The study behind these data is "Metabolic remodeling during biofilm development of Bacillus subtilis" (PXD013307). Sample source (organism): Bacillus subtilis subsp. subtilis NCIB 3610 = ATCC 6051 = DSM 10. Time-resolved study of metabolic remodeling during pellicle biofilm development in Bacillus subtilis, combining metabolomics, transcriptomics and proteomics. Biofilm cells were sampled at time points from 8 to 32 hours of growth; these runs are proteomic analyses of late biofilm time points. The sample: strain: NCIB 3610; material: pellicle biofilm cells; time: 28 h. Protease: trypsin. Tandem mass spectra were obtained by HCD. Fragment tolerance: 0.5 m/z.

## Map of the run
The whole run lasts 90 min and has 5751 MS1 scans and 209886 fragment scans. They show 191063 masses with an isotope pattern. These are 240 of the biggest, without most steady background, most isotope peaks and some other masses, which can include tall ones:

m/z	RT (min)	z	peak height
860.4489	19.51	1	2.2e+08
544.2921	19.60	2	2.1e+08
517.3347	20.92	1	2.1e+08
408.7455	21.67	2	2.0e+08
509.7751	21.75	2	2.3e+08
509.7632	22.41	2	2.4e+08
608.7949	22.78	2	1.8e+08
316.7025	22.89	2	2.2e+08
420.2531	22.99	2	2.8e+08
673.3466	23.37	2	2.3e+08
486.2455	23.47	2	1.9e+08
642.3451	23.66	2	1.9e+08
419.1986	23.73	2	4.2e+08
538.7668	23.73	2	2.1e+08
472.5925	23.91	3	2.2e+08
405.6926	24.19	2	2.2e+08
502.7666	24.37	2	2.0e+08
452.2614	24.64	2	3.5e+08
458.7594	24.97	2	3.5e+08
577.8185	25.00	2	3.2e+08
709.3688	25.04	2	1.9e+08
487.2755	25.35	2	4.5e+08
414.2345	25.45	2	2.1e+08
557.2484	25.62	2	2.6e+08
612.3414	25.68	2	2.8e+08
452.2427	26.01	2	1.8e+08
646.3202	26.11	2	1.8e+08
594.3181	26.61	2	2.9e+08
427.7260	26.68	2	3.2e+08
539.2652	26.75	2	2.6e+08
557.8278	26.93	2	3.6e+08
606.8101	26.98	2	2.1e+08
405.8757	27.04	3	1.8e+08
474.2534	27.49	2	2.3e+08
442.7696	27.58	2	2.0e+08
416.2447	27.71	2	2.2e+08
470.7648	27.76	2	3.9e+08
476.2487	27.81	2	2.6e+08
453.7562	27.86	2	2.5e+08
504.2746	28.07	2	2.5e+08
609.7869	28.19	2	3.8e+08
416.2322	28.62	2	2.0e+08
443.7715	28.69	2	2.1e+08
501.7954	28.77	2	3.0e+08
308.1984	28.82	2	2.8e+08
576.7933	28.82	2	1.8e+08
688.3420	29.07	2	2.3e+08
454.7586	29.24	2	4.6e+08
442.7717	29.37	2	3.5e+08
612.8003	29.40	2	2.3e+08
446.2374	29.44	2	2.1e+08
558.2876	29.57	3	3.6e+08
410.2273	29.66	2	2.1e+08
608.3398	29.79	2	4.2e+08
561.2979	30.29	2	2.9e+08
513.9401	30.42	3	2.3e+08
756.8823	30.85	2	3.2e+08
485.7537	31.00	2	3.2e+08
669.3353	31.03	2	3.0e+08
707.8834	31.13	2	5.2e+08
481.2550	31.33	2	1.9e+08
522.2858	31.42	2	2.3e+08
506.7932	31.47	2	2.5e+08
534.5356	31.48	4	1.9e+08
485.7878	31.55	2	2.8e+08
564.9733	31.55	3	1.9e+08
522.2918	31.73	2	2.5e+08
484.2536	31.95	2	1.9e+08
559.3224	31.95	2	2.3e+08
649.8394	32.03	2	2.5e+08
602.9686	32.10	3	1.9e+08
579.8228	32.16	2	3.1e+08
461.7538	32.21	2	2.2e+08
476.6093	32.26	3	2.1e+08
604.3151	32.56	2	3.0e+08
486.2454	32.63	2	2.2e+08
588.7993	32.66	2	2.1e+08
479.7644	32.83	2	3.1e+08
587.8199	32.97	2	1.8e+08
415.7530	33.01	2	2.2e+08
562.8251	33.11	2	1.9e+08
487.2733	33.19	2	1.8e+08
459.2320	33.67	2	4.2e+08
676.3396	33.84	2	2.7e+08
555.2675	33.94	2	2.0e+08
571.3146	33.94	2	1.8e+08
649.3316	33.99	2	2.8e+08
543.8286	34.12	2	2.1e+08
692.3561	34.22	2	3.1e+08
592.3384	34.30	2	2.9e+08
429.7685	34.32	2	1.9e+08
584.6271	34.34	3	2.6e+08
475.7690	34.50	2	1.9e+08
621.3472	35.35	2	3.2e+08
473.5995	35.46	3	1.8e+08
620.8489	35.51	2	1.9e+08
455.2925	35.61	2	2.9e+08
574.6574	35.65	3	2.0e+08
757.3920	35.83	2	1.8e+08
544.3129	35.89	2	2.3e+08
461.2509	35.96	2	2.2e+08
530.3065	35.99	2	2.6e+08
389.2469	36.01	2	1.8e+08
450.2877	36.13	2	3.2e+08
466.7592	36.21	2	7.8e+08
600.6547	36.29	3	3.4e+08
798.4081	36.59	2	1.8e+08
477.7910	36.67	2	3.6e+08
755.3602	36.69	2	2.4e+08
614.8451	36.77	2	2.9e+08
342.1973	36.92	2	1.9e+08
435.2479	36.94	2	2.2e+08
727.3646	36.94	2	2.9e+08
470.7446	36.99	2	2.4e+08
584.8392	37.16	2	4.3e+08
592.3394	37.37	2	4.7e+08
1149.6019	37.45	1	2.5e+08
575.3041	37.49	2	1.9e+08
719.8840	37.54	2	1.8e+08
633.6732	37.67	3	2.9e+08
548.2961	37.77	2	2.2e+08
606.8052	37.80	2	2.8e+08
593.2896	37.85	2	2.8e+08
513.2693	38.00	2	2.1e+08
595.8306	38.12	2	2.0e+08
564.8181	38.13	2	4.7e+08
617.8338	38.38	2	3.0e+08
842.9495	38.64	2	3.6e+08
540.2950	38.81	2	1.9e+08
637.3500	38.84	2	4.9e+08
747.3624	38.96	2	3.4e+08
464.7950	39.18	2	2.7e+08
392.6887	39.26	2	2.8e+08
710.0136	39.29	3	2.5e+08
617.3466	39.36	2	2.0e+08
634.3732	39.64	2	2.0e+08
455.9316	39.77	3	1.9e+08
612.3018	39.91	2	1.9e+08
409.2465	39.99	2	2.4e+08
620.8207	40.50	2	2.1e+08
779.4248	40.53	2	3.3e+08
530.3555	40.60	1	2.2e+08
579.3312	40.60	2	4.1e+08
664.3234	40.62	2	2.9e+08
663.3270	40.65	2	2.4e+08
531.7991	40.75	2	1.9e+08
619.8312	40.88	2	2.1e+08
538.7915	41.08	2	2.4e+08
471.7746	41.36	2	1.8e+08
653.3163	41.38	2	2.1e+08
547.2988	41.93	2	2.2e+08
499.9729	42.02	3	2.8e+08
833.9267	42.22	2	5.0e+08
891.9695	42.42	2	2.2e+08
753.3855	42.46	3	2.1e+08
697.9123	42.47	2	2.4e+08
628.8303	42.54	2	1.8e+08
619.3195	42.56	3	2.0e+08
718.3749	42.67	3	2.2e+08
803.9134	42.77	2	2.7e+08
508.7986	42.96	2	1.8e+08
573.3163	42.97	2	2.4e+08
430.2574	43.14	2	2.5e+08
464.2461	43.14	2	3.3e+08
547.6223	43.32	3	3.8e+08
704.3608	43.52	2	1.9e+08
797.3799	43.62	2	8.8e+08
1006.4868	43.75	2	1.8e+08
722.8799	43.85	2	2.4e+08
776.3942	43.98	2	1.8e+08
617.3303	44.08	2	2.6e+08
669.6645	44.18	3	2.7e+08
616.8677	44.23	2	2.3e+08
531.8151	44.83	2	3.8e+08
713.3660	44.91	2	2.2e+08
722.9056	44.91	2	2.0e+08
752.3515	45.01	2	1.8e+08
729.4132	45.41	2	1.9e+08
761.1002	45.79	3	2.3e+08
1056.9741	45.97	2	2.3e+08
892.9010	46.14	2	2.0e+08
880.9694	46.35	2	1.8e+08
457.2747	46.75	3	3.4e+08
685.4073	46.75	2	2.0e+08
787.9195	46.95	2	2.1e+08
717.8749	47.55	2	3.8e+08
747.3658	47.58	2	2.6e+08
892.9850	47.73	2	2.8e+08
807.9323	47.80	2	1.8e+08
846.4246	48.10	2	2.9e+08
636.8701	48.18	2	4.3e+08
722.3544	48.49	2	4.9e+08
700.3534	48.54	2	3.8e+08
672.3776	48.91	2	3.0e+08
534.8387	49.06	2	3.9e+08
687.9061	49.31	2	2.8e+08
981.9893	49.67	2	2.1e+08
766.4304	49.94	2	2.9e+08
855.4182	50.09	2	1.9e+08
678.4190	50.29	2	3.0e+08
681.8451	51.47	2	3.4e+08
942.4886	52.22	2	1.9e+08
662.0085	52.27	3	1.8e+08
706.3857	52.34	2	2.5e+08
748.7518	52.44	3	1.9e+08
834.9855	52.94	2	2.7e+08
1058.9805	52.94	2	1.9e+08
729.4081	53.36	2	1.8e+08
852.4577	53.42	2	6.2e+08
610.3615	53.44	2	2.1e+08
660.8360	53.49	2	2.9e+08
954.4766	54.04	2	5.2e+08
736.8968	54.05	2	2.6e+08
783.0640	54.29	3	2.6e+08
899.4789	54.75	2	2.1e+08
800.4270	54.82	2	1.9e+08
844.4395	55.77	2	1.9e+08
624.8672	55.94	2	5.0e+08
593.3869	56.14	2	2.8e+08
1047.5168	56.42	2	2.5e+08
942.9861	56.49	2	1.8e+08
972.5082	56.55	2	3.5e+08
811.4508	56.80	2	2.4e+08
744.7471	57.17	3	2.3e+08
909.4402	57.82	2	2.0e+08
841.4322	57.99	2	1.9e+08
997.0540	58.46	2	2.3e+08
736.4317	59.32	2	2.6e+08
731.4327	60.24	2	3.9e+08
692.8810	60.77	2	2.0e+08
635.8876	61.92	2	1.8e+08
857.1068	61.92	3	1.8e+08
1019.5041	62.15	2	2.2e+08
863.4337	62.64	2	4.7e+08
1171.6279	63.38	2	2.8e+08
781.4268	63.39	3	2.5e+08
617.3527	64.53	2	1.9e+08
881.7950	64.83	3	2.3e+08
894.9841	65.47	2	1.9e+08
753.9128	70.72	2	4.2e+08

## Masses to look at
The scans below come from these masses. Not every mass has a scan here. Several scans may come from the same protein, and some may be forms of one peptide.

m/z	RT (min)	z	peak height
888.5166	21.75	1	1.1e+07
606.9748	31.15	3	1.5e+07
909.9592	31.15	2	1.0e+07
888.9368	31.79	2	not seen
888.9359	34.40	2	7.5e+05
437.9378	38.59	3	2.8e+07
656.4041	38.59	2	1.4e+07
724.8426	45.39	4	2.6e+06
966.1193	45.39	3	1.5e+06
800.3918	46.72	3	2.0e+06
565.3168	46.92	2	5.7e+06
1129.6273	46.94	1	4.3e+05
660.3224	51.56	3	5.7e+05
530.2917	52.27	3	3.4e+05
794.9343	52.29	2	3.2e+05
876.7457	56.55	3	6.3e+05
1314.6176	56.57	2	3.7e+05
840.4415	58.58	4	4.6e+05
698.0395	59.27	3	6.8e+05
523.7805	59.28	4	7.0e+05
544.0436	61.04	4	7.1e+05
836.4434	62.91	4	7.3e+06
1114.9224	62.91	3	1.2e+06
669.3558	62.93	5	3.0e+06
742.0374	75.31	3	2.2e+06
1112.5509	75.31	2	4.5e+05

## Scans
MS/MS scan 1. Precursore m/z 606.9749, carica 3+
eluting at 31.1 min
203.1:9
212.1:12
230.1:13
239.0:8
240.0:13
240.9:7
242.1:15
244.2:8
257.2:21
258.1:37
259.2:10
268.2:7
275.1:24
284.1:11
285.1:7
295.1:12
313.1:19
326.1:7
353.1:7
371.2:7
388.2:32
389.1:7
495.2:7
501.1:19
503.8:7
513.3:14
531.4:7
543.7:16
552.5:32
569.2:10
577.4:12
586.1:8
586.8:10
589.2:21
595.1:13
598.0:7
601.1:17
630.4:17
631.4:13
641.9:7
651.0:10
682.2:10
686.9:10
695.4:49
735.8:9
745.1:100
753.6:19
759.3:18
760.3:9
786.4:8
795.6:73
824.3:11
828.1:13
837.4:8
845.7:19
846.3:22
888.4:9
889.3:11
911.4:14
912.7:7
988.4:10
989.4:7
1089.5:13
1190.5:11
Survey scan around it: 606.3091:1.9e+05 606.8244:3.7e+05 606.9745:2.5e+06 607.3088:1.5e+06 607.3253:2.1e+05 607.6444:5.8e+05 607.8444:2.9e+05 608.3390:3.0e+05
Sequence: GATTVERDTEEEILQK
ID confidence: almost certain
Peak assignments:
y12++	745.1
y13++	795.6
y11++	695.4
y2-NH3	258.1
y9++	552.5
y3	388.2
y2	275.1
y14++	846.3
y2-H2O	257.2
b4-H2O	313.1
y4	501.1
y6	759.3
parent-H2O+++	601.1
y5	630.4
y9-H2O++	543.7
b11++	595.1
b3	230.1
b3-H2O	212.1
y12-H2O++	735.8
y7	888.4
y6 isotope	760.3
y13-H2O++	786.4
y3 isotope	389.1
y8++	495.2

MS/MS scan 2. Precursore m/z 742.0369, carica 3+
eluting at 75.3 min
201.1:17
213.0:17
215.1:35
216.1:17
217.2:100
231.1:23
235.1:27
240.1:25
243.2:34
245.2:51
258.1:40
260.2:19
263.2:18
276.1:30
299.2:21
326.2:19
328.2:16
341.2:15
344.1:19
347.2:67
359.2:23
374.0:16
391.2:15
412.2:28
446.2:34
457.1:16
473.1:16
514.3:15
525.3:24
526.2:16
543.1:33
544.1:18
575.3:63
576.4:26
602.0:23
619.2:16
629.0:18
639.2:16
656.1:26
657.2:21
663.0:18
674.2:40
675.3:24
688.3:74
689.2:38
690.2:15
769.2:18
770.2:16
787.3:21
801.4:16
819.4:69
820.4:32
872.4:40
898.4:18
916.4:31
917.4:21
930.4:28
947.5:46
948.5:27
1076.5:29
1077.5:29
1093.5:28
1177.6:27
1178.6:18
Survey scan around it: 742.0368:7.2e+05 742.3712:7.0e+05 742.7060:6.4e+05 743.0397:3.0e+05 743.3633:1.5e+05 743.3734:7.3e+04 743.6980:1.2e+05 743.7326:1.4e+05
Sequence: MLSQTLLEMTEQMIEVAEK
ID confidence: almost certain
Peak assignments:
a2	217.2
y6	688.3
y7	819.4
y3	347.2
y5	575.3
b2	245.2
y8	947.5
b6	674.2
y2-H2O	258.1
y6 isotope	689.2
y4	446.2
y7 isotope	820.4
b8	916.4
y2	276.1
y9	1076.5
y8-NH3 or b16-H2O++	930.4
y8 isotope	948.5
y10	1177.6
y5 isotope	576.4
b7	787.3
b8 isotope	917.4
b8-H2O	898.4
y10 isotope	1178.6
y7-H2O	801.4

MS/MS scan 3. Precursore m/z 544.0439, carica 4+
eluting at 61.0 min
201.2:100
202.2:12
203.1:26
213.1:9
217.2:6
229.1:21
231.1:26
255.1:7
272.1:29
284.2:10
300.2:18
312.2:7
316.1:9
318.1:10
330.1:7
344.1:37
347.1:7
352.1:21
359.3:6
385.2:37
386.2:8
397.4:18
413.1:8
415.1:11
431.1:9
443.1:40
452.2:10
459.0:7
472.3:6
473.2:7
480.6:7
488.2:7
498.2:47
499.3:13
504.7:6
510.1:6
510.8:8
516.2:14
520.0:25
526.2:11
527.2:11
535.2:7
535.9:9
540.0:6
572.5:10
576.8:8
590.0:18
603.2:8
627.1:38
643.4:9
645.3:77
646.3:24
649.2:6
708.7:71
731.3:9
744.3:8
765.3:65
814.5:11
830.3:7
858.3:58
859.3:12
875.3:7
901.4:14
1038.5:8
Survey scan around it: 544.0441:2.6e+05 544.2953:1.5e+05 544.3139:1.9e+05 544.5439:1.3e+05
Sequence: DITESVLYTLHAVKDEIAR
ID confidence: almost certain
Peak assignments:
a2	201.2
b6	645.3
y12++	708.7
y13++	765.3
y15++	858.3
y11++	627.1
y9++	520.0
b6 isotope	646.3
b2	229.1
y8	901.4
y14++	814.5
y15+++	572.5
y6	731.3
y5	603.2
y9	1038.5
y9+++	347.1
y7	830.3
y4	488.2
b3-H2O	312.2
b3	330.1
y17+++	649.2
y3	359.3

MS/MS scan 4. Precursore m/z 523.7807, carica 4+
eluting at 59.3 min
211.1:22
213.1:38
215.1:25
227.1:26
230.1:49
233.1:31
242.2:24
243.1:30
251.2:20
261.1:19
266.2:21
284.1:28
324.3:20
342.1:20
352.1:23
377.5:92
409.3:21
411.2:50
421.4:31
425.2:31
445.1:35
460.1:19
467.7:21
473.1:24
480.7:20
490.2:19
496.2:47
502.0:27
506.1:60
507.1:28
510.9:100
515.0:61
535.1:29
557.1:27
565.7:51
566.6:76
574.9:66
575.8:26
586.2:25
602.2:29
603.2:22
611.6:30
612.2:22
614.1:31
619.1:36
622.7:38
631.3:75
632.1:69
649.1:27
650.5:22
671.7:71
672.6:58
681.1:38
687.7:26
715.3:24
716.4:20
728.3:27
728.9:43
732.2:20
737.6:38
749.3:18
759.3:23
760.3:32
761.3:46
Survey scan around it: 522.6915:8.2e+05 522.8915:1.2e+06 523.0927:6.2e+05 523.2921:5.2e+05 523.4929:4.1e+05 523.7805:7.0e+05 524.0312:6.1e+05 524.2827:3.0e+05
Sequence: DNFLELVLQSYVHHIHK
ID confidence: almost certain
Peak assignments:
y8++	510.9
y5	671.7
y9++	574.9
b2	230.1
y12++	737.6
y11++	681.1
b8++	473.1

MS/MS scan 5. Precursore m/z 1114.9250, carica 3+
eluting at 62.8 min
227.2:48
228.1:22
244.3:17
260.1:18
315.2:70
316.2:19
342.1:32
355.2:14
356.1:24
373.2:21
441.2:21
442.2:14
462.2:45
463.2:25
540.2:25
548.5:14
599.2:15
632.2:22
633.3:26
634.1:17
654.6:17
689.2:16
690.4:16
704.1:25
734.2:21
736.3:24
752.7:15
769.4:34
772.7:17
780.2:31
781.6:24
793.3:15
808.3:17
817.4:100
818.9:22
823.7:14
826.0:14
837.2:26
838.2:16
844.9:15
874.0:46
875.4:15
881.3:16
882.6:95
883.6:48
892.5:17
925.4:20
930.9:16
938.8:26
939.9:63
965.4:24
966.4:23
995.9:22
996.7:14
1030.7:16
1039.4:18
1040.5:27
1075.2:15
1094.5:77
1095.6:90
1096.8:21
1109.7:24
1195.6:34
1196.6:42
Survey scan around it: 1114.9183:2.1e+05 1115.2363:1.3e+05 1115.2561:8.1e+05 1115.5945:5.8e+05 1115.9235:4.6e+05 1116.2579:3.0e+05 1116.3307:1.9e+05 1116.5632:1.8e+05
Sequence: IIEENHTKPEDVVQMLLSATPDLHAVFPAK
ID confidence: almost certain
Peak assignments:
b14++	817.4
b15++ or y8	882.6
y10	1094.5
y3	315.2
b2	227.2
y4	462.2
y7	769.4
y11	1195.6
b16++	938.8
b7	837.2
b8	965.4
b6	736.3
b3	356.1
b17++	995.9
y6	632.2
b7 isotope	838.2
b5	599.2

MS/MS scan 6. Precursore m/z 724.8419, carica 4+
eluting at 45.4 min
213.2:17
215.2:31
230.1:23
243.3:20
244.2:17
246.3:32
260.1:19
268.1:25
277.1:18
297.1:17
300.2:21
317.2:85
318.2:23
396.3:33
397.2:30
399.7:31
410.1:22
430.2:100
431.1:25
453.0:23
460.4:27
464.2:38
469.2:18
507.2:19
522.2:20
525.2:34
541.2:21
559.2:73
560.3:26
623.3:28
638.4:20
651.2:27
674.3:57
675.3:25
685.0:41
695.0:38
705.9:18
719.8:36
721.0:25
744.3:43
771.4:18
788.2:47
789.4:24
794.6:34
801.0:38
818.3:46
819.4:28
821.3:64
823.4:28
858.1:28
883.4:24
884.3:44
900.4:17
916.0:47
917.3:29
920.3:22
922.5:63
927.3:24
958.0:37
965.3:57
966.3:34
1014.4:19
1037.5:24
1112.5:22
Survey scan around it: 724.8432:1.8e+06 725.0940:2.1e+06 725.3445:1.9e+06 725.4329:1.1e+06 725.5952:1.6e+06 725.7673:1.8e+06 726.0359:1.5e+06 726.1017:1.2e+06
Sequence: NSNHSYDFFETIKPAVEENDELAAR
ID confidence: almost certain
Peak assignments:
y4	430.2
y3	317.2
y5	559.2
y6	674.3
b8	965.3
b7	818.3
b8 isotope	966.3
y8	917.3
b7 isotope	819.4
y5 isotope	560.3
y6 isotope	675.3
y4 isotope	431.1
b4	453.0
b7++	410.1
b9 or b19++	1112.5
b5-H2O	522.2
y8-NH3	900.4

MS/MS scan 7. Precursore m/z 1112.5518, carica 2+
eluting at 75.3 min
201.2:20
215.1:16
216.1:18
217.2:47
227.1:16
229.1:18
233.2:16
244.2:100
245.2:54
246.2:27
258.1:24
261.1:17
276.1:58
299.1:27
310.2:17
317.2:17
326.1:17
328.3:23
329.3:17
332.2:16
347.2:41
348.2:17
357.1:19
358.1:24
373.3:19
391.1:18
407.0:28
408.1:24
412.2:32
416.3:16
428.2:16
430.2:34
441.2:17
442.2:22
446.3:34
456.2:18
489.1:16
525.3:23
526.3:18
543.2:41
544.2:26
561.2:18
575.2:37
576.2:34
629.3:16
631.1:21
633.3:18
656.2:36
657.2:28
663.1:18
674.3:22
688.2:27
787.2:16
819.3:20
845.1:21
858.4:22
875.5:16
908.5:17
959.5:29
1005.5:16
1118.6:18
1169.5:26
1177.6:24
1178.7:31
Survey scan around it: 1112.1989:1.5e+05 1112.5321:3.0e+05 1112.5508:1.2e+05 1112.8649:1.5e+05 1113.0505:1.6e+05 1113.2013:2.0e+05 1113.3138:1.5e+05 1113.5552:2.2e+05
The same neutral mass as scan 2, at another charge and at about the same time. Shared peaks include scan 2's b6, y2, y3, y4, y5, y6, y7 and y10.
Sequence: MLSQTLLEMTEQMIEVAEK
ID confidence: almost certain
Peak assignments:
y2	276.1
a2	217.2
y3	347.2
b5-H2O	543.2
y5	575.2
b6-H2O	656.2
y4	446.3
y6	688.2
y2-H2O	258.1
y10	1177.6
b6	674.3
b4-H2O	442.2
y7	819.3
b5	561.2
b3	332.2
b2-H2O	227.1
y4-H2O	428.2

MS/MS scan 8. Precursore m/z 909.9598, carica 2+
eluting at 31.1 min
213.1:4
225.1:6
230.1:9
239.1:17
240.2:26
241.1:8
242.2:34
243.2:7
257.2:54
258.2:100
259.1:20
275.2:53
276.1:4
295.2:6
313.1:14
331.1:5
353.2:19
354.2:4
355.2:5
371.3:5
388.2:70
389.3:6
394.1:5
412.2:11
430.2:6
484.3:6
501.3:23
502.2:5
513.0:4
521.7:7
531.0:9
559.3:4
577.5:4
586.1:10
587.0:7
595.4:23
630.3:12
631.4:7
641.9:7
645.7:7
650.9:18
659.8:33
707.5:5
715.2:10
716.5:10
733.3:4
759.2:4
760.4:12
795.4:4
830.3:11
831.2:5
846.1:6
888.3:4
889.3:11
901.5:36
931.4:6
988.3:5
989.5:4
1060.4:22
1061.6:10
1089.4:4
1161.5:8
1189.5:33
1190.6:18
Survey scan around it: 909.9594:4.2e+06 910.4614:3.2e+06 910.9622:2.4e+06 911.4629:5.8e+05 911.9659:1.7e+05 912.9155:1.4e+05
Same neutral mass as scan 1, at another charge and at about the same time. Recurring here: scan 1's b3, b11++, y2, y3, y4, y5, y13++ and y14++.
Sequence: GATTVERDTEEEILQK
ID confidence: almost certain
Peak assignments:
y2-NH3	258.2
y3	388.2
y2-H2O	257.2
y2	275.2
b12++	659.8
b11	1189.5
y4	501.3
b11++	595.4
b10	1060.4
b11 isotope	1190.6
b4-H2O	313.1
y5	630.3
b5-H2O	412.2
b8	830.3
b13++	716.5
b7	715.2
b10 isotope	1061.6
b3	230.1
b10++	531.0
a11	1161.5
b5	430.2
y3 isotope	389.3
b9	931.4
y4-NH3	484.3
y14++	846.1
y4 isotope	502.2
b8 isotope	831.2
b4	331.1
y3-NH3	371.3
b3-NH3	213.1
y13++	795.4
b6	559.3

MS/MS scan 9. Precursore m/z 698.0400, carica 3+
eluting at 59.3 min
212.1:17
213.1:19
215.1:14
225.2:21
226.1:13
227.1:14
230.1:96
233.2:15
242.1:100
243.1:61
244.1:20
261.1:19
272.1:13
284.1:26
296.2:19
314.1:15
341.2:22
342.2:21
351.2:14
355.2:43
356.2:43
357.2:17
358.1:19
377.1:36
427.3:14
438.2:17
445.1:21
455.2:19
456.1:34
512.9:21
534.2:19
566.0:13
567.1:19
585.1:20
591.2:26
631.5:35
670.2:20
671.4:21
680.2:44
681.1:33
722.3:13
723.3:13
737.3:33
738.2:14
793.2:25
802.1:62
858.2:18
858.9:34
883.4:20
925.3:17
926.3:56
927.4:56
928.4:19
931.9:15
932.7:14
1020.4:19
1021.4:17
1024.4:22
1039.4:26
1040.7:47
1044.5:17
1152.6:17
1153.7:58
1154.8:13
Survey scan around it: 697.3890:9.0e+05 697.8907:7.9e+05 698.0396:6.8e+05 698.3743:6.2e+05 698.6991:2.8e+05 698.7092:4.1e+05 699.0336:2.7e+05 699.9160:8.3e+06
The same neutral mass as scan 4, in a different charge state and at about the same time. Recurring here: that scan's b2, y5 and y12++.
Sequence: DNFLELVLQSYVHHIHK
ID confidence: almost certain
Peak assignments:
b2	230.1
y13++	802.1
b3	377.1
y10++	631.5
y14++	858.9
y12++	737.3
y2	284.1
a5	591.2
y8+++	341.2
y5	671.4
b2-NH3	213.1
y4	534.2
y8	1020.4
b2-H2O	212.1
y15++	931.9
y9-H2O++ or b14+++	566.0

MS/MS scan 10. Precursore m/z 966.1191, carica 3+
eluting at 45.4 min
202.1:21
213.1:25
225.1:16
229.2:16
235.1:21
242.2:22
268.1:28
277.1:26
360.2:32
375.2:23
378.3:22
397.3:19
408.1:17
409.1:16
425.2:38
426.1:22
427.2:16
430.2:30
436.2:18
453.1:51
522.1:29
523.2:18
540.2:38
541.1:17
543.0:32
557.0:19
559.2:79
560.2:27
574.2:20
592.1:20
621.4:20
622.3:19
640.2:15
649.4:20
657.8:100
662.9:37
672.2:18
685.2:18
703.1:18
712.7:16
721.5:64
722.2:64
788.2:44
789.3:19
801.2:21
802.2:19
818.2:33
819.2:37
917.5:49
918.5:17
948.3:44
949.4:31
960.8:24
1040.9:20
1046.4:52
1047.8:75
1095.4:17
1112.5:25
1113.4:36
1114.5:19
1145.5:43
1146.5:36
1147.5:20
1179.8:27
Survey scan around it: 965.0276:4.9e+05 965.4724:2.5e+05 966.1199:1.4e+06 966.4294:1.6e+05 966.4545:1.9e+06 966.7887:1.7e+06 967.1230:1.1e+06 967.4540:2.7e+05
Same neutral mass as scan 6, in a different charge state and at about the same time. Recurring here: scan 6's b4, b7, y4, y5 and y8.
Sequence: NSNHSYDFFETIKPAVEENDELAAR
ID confidence: almost certain
Peak assignments:
y12++	657.8
y5	559.2
y13++	721.5
y9	1046.4
b4	453.1
y8	917.5
y7	788.2
b8-NH3	948.3
y10	1145.5
b5	540.2
y10 isotope	1146.5
b7	818.2
b8-NH3 isotope	949.4
y4	430.2
b5-H2O	522.1
y5 isotope	560.2
b9 or b19++	1112.5
b7-NH3	801.2
b2	202.1
b10++	621.4
b9++	557.0
y7 isotope	789.3
b4-NH3	436.2
b6-H2O	685.2
b6	703.1
b11++	672.2
b5 isotope	541.1
y8 isotope	918.5
b9-NH3	1095.4

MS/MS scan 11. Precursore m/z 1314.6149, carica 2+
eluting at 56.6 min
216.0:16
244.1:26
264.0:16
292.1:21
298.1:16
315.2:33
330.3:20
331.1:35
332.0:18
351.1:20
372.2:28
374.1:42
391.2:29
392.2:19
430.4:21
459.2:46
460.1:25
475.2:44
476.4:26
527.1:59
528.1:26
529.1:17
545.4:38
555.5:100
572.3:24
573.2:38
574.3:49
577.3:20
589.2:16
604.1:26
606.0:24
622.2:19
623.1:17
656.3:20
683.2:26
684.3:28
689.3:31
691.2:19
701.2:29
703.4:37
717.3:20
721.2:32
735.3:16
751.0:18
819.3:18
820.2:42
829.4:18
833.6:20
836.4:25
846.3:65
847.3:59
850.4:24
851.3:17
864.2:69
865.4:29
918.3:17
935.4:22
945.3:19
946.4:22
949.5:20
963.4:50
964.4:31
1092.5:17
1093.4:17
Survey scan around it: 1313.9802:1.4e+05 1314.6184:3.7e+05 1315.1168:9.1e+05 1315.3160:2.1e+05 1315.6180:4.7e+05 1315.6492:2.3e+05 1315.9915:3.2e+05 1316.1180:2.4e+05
Sequence: ELSGWQYVPVTC(cam)MQEMDVTGGLK
ID confidence: almost certain
Peak assignments:
b7	864.2
b7-H2O	846.3
b8	963.4
y6	574.3
y5	475.2
y8	820.2
y4	374.1
b5	573.2
y7	689.3
b8 isotope	964.4
b6	701.2
b7 isotope	865.4
b6-NH3	684.3
b6-H2O	683.2
a7	836.4
a8	935.4
b8-NH3	946.4
y9	949.5
y15++	833.6
b8-H2O	945.3
y13++	735.3

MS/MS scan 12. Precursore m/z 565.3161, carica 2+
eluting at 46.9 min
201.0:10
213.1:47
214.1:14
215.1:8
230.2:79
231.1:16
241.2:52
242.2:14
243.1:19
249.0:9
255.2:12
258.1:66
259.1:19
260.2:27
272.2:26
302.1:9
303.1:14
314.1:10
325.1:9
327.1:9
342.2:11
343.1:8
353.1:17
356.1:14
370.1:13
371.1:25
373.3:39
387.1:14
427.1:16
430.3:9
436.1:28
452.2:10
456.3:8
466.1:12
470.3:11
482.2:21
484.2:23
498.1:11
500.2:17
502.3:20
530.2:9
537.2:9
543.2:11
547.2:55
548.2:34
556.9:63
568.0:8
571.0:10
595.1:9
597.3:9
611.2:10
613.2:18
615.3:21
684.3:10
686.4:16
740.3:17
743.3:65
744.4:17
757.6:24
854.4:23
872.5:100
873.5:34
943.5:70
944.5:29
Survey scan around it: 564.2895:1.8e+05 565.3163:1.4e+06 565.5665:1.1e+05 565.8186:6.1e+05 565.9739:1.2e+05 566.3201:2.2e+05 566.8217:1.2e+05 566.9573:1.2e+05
Sequence: WAEGALELIK
ID confidence: almost certain
Peak assignments:
y8	872.5
a2	230.2
y9	943.5
b2	258.1
y7	743.3
y3	373.3
y8 isotope	873.5
y9 isotope	944.5
y2	260.2
y5	615.3
y4	502.3
y2-NH3	243.1
y7 isotope	744.4
y6	686.4
b3	387.1
y5-H2O	597.3

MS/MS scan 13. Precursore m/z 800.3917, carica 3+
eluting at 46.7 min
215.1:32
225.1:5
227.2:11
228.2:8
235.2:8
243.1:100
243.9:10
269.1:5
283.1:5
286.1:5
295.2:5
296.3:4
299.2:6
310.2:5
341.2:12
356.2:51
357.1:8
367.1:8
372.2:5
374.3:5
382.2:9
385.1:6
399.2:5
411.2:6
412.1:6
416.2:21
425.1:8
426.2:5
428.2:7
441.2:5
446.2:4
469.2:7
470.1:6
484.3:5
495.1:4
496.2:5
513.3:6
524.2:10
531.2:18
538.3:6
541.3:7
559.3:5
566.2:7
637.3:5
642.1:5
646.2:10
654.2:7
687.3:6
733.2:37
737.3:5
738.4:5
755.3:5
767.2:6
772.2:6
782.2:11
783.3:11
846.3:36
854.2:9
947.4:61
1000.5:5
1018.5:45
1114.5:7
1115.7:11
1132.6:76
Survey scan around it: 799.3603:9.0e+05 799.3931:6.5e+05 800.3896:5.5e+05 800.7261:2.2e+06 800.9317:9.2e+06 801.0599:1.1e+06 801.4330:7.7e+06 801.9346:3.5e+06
Sequence: no reliable match

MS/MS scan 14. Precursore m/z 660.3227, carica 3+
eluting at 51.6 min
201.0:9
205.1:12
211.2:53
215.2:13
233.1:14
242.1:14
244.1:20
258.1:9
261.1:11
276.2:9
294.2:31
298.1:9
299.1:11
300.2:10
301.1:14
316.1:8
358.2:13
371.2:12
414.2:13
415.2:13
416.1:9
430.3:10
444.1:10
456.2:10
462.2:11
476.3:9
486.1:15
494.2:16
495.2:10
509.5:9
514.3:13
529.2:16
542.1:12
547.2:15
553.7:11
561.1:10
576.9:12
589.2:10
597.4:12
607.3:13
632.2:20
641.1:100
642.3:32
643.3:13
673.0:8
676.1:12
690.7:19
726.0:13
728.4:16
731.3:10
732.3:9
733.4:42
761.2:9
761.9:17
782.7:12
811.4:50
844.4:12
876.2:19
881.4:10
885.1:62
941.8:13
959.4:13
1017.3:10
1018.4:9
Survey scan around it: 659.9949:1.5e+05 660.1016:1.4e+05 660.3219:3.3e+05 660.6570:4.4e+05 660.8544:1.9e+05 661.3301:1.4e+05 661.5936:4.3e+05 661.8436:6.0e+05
Sequence: none found

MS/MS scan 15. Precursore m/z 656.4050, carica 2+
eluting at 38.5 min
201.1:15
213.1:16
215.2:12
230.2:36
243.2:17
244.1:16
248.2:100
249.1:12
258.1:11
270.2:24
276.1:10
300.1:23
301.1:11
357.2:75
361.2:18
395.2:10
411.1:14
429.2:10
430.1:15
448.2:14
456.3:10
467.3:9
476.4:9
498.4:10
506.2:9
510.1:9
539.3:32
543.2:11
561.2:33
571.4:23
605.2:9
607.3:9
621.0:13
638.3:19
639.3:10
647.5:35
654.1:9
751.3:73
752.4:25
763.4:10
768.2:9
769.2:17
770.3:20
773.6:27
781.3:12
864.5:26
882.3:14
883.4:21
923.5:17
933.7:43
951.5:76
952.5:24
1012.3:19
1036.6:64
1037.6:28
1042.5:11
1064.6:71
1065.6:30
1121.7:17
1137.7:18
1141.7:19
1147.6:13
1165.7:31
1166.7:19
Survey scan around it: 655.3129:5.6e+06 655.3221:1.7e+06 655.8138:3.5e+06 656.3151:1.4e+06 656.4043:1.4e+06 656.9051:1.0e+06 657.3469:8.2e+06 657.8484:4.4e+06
Sequence: AVVLRPDLSLTK
ID confidence: almost certain
Peak assignments:
y2	248.2
b9	951.5
b7	751.3
b10	1064.6
b9-H2O	933.7
parent-H2O++	647.5
y5	561.2
b5	539.3
b11	1165.7
b10 isotope	1065.6
y7	773.6
b8	864.5
b7 isotope	752.4
b3	270.2
b9 isotope	952.5
y10++	571.4
y10	1141.7
b11 isotope	1166.7
y3	361.2
y4	448.2
b11-H2O	1147.6
y11++	621.0
y9	1042.5

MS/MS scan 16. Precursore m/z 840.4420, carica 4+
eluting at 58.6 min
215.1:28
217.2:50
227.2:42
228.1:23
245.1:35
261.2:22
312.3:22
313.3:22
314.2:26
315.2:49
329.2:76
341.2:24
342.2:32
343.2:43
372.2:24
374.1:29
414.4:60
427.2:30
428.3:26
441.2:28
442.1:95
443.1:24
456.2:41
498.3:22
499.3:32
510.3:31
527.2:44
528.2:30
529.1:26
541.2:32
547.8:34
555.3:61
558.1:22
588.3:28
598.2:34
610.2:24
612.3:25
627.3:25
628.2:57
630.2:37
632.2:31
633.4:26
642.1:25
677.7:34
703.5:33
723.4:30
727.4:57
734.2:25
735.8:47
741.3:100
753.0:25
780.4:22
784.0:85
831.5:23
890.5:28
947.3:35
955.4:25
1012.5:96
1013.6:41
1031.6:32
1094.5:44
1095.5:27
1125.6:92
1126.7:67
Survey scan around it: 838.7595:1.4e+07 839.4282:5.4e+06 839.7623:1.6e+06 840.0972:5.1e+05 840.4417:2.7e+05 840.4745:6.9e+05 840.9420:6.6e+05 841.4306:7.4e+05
Against scan 5, this peptide measures about 15.99 Da heavier. The peaks in common include that scan's b2, y3, y6 and y10. Moved by the same mass, divided by the ion's charge: that scan's b16++ to 947.3.
Sequence: IIEENHTKPEDVVQM(ox)LLSATPDLHAVFPAK
ID confidence: highly likely
Peak assignments:
y3	315.2
y10	1094.5
b2	227.2
b16++	947.3
b12++	703.5
y6	632.2
y20+++	723.4
b15++	890.5
y10 isotope	1095.5
y14++	734.2
b13++	753.0

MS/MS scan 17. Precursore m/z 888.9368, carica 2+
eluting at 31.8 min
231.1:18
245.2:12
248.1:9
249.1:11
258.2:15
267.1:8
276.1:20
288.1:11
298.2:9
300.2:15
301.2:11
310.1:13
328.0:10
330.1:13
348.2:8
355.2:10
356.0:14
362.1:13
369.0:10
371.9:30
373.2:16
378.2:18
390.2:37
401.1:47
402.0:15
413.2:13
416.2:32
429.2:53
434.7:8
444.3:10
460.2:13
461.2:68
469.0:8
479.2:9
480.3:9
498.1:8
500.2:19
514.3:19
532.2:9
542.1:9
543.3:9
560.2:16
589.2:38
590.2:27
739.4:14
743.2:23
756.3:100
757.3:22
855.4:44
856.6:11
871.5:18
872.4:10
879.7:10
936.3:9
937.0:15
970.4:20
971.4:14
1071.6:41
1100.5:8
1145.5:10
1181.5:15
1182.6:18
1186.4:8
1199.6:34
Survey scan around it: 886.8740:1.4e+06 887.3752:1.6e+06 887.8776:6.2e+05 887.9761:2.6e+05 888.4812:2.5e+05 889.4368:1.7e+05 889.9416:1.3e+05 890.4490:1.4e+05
Sequence: VMM(ox)TVQTDVPQDQIR
ID confidence: almost certain
Peak assignments:
y6	756.3
b4-H2O	461.2
y7	855.4
y9	1071.6
y10	1199.6
y3	416.2
y6 isotope	757.3
y8	970.4
y4-NH3	514.3
b3	378.2
y10-NH3	1182.6
b2	231.1
b5-H2O	560.2
y8 isotope	971.4
y7 isotope	856.6
y2	288.1
b4	479.2
b10-H2O	1100.5

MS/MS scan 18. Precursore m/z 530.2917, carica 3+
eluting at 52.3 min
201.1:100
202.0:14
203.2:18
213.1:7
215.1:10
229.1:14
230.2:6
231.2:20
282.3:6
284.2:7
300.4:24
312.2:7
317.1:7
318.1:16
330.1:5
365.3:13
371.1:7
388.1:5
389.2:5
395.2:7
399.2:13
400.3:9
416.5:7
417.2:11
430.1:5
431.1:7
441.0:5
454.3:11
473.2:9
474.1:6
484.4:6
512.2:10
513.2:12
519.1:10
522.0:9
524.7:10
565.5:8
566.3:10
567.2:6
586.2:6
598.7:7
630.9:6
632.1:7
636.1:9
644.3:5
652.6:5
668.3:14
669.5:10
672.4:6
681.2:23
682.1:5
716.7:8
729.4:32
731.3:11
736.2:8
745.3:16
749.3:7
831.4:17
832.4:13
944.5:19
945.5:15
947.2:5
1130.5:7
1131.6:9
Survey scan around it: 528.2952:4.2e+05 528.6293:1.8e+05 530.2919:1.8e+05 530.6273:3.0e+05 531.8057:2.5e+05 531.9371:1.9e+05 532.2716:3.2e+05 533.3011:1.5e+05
Relative to scan 3, this peptide measures about 584.29 Da lighter. Recurring here: scan 3's b2 and b3. Shifted by that mass, divided by the ion's charge: that scan's y8 to 317.1 (y3 here), y9 to 454.3 (y4 here), y12++ to 416.5 (y7++ here), y13++ to 473.2 (y8++ here).
Sequence: DITESVLYTLHAVK
ID confidence: almost certain
Peak assignments:
a2	201.1
y13-NH3++	729.4
y12++	681.2
y8	944.5
y7	831.4
y6	668.3
b2	229.1
y4	454.3
b9++	512.2
y8++	473.2
y5++	284.2
b3-H2O	312.2
y3	317.1
y10	1130.5
y7++	416.5
b3	330.1

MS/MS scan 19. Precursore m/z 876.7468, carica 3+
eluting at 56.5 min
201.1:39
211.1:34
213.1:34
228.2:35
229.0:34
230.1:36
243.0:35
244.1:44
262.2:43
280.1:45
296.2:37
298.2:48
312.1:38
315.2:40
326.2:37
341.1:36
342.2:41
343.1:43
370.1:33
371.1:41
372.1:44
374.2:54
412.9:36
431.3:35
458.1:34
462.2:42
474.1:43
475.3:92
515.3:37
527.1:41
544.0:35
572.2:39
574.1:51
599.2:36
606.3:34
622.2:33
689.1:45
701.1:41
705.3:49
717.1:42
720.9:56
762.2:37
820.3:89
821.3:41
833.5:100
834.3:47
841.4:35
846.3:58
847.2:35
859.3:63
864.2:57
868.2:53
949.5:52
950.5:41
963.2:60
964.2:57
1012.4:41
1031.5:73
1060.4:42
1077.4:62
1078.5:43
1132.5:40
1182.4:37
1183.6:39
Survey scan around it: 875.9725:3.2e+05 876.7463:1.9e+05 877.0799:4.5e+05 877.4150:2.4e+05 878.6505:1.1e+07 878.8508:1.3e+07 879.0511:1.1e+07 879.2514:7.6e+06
The same neutral mass as scan 11, at another charge and at about the same time. The peaks in common include that scan's b8, y4, y5, y6, y7, y8, y9 and y15++.
Sequence: ELSGWQYVPVTC(cam)MQEMDVTGGLK
ID confidence: almost certain
Peak assignments:
y15++	833.5
y5	475.3
y8	820.3
y10	1077.4
b8	963.2
b7	864.2
y4	374.2
y9	949.5
y6	574.1
y7	689.1
y10 isotope	1078.5
b9	1060.4
b6	701.1
y8 isotope	821.3
b2	243.0

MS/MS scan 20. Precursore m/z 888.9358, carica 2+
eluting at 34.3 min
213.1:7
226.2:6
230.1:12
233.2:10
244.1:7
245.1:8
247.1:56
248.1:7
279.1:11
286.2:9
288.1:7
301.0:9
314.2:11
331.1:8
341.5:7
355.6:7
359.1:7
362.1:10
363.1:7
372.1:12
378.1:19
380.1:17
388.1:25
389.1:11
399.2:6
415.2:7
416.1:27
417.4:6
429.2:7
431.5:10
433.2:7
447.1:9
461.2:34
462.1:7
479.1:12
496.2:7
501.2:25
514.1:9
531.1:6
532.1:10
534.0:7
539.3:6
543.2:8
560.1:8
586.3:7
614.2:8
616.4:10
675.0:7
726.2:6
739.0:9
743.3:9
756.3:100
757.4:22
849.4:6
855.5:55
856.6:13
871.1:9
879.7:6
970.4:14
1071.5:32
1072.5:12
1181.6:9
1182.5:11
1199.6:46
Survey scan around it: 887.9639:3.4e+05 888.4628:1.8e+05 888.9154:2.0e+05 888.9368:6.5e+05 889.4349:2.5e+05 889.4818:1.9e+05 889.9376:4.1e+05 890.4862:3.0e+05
Same precursor as scan 17, but 3 min later. A modification may sit on another residue here, which would move the fragments between the two sites. Recurring here: scan 17's b4, y2, y3, y6, y7, y8, y9 and y10.
Sequence: VM(ox)MTVQTDVPQDQIR
ID confidence: almost certain
Peak assignments:
y6	756.3
b2	247.1
y7	855.5
y10	1199.6
b4-H2O	461.2
y9	1071.5
y3	416.1
y6 isotope	757.4
b3	378.1
y8	970.4
y7 isotope	856.6
y9 isotope	1072.5
b4	479.1
y10-NH3	1182.5
y4-NH3	514.1
y10-H2O	1181.6
b5-H2O	560.1
y2	288.1
y3-NH3	399.2

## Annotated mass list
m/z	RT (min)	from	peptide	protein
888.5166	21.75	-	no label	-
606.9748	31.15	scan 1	GATTVERDTEEEILQK	aroH
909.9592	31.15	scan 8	GATTVERDTEEEILQK	aroH
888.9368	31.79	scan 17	VMM(ox)TVQTDVPQDQIR	aroH
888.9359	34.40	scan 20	VM(ox)MTVQTDVPQDQIR	aroH
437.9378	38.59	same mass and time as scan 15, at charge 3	AVVLRPDLSLTK	a variant or close relative of aroH
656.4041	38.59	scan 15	AVVLRPDLSLTK	a variant or close relative of aroH
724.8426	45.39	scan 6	NSNHSYDFFETIKPAVEENDELAAR	yppE
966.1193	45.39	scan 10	NSNHSYDFFETIKPAVEENDELAAR	yppE
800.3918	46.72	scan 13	no label	-
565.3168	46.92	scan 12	WAEGALELIK	yppE
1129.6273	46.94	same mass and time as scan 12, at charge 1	WAEGALELIK	yppE
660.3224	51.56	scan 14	no label	-
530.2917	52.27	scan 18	DITESVLYTLHAVK	yppE
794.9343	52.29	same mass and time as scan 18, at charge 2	DITESVLYTLHAVK	yppE
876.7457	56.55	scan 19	ELSGWQYVPVTC(cam)MQEMDVTGGLK	aroH
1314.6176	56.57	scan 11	ELSGWQYVPVTC(cam)MQEMDVTGGLK	aroH
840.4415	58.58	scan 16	IIEENHTKPEDVVQM(ox)LLSATPDLHAVFPAK	aroH
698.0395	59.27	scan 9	DNFLELVLQSYVHHIHK	yppE
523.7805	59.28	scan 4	DNFLELVLQSYVHHIHK	yppE
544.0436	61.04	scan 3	DITESVLYTLHAVKDEIAR	yppE
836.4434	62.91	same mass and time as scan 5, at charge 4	IIEENHTKPEDVVQMLLSATPDLHAVFPAK	aroH
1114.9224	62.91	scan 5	IIEENHTKPEDVVQMLLSATPDLHAVFPAK	aroH
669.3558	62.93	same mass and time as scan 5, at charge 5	IIEENHTKPEDVVQMLLSATPDLHAVFPAK	aroH
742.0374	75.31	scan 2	MLSQTLLEMTEQMIEVAEK	yppE
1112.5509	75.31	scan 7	MLSQTLLEMTEQMIEVAEK	yppE

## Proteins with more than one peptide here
- Scans 1, 5, 8, 11, 15, 16, 17, 19 and 20: 5 peptides of Chorismate mutase AroH (aroH, P19080) or of its close relatives.
- Scans 2, 3, 4, 6, 7, 9, 10, 12 and 18: 6 peptides of Uncharacterized protein YppE (yppE, P50833). These scans cover residues 1-19, 29-63, 80-96 and 101-119 of its 123 residues.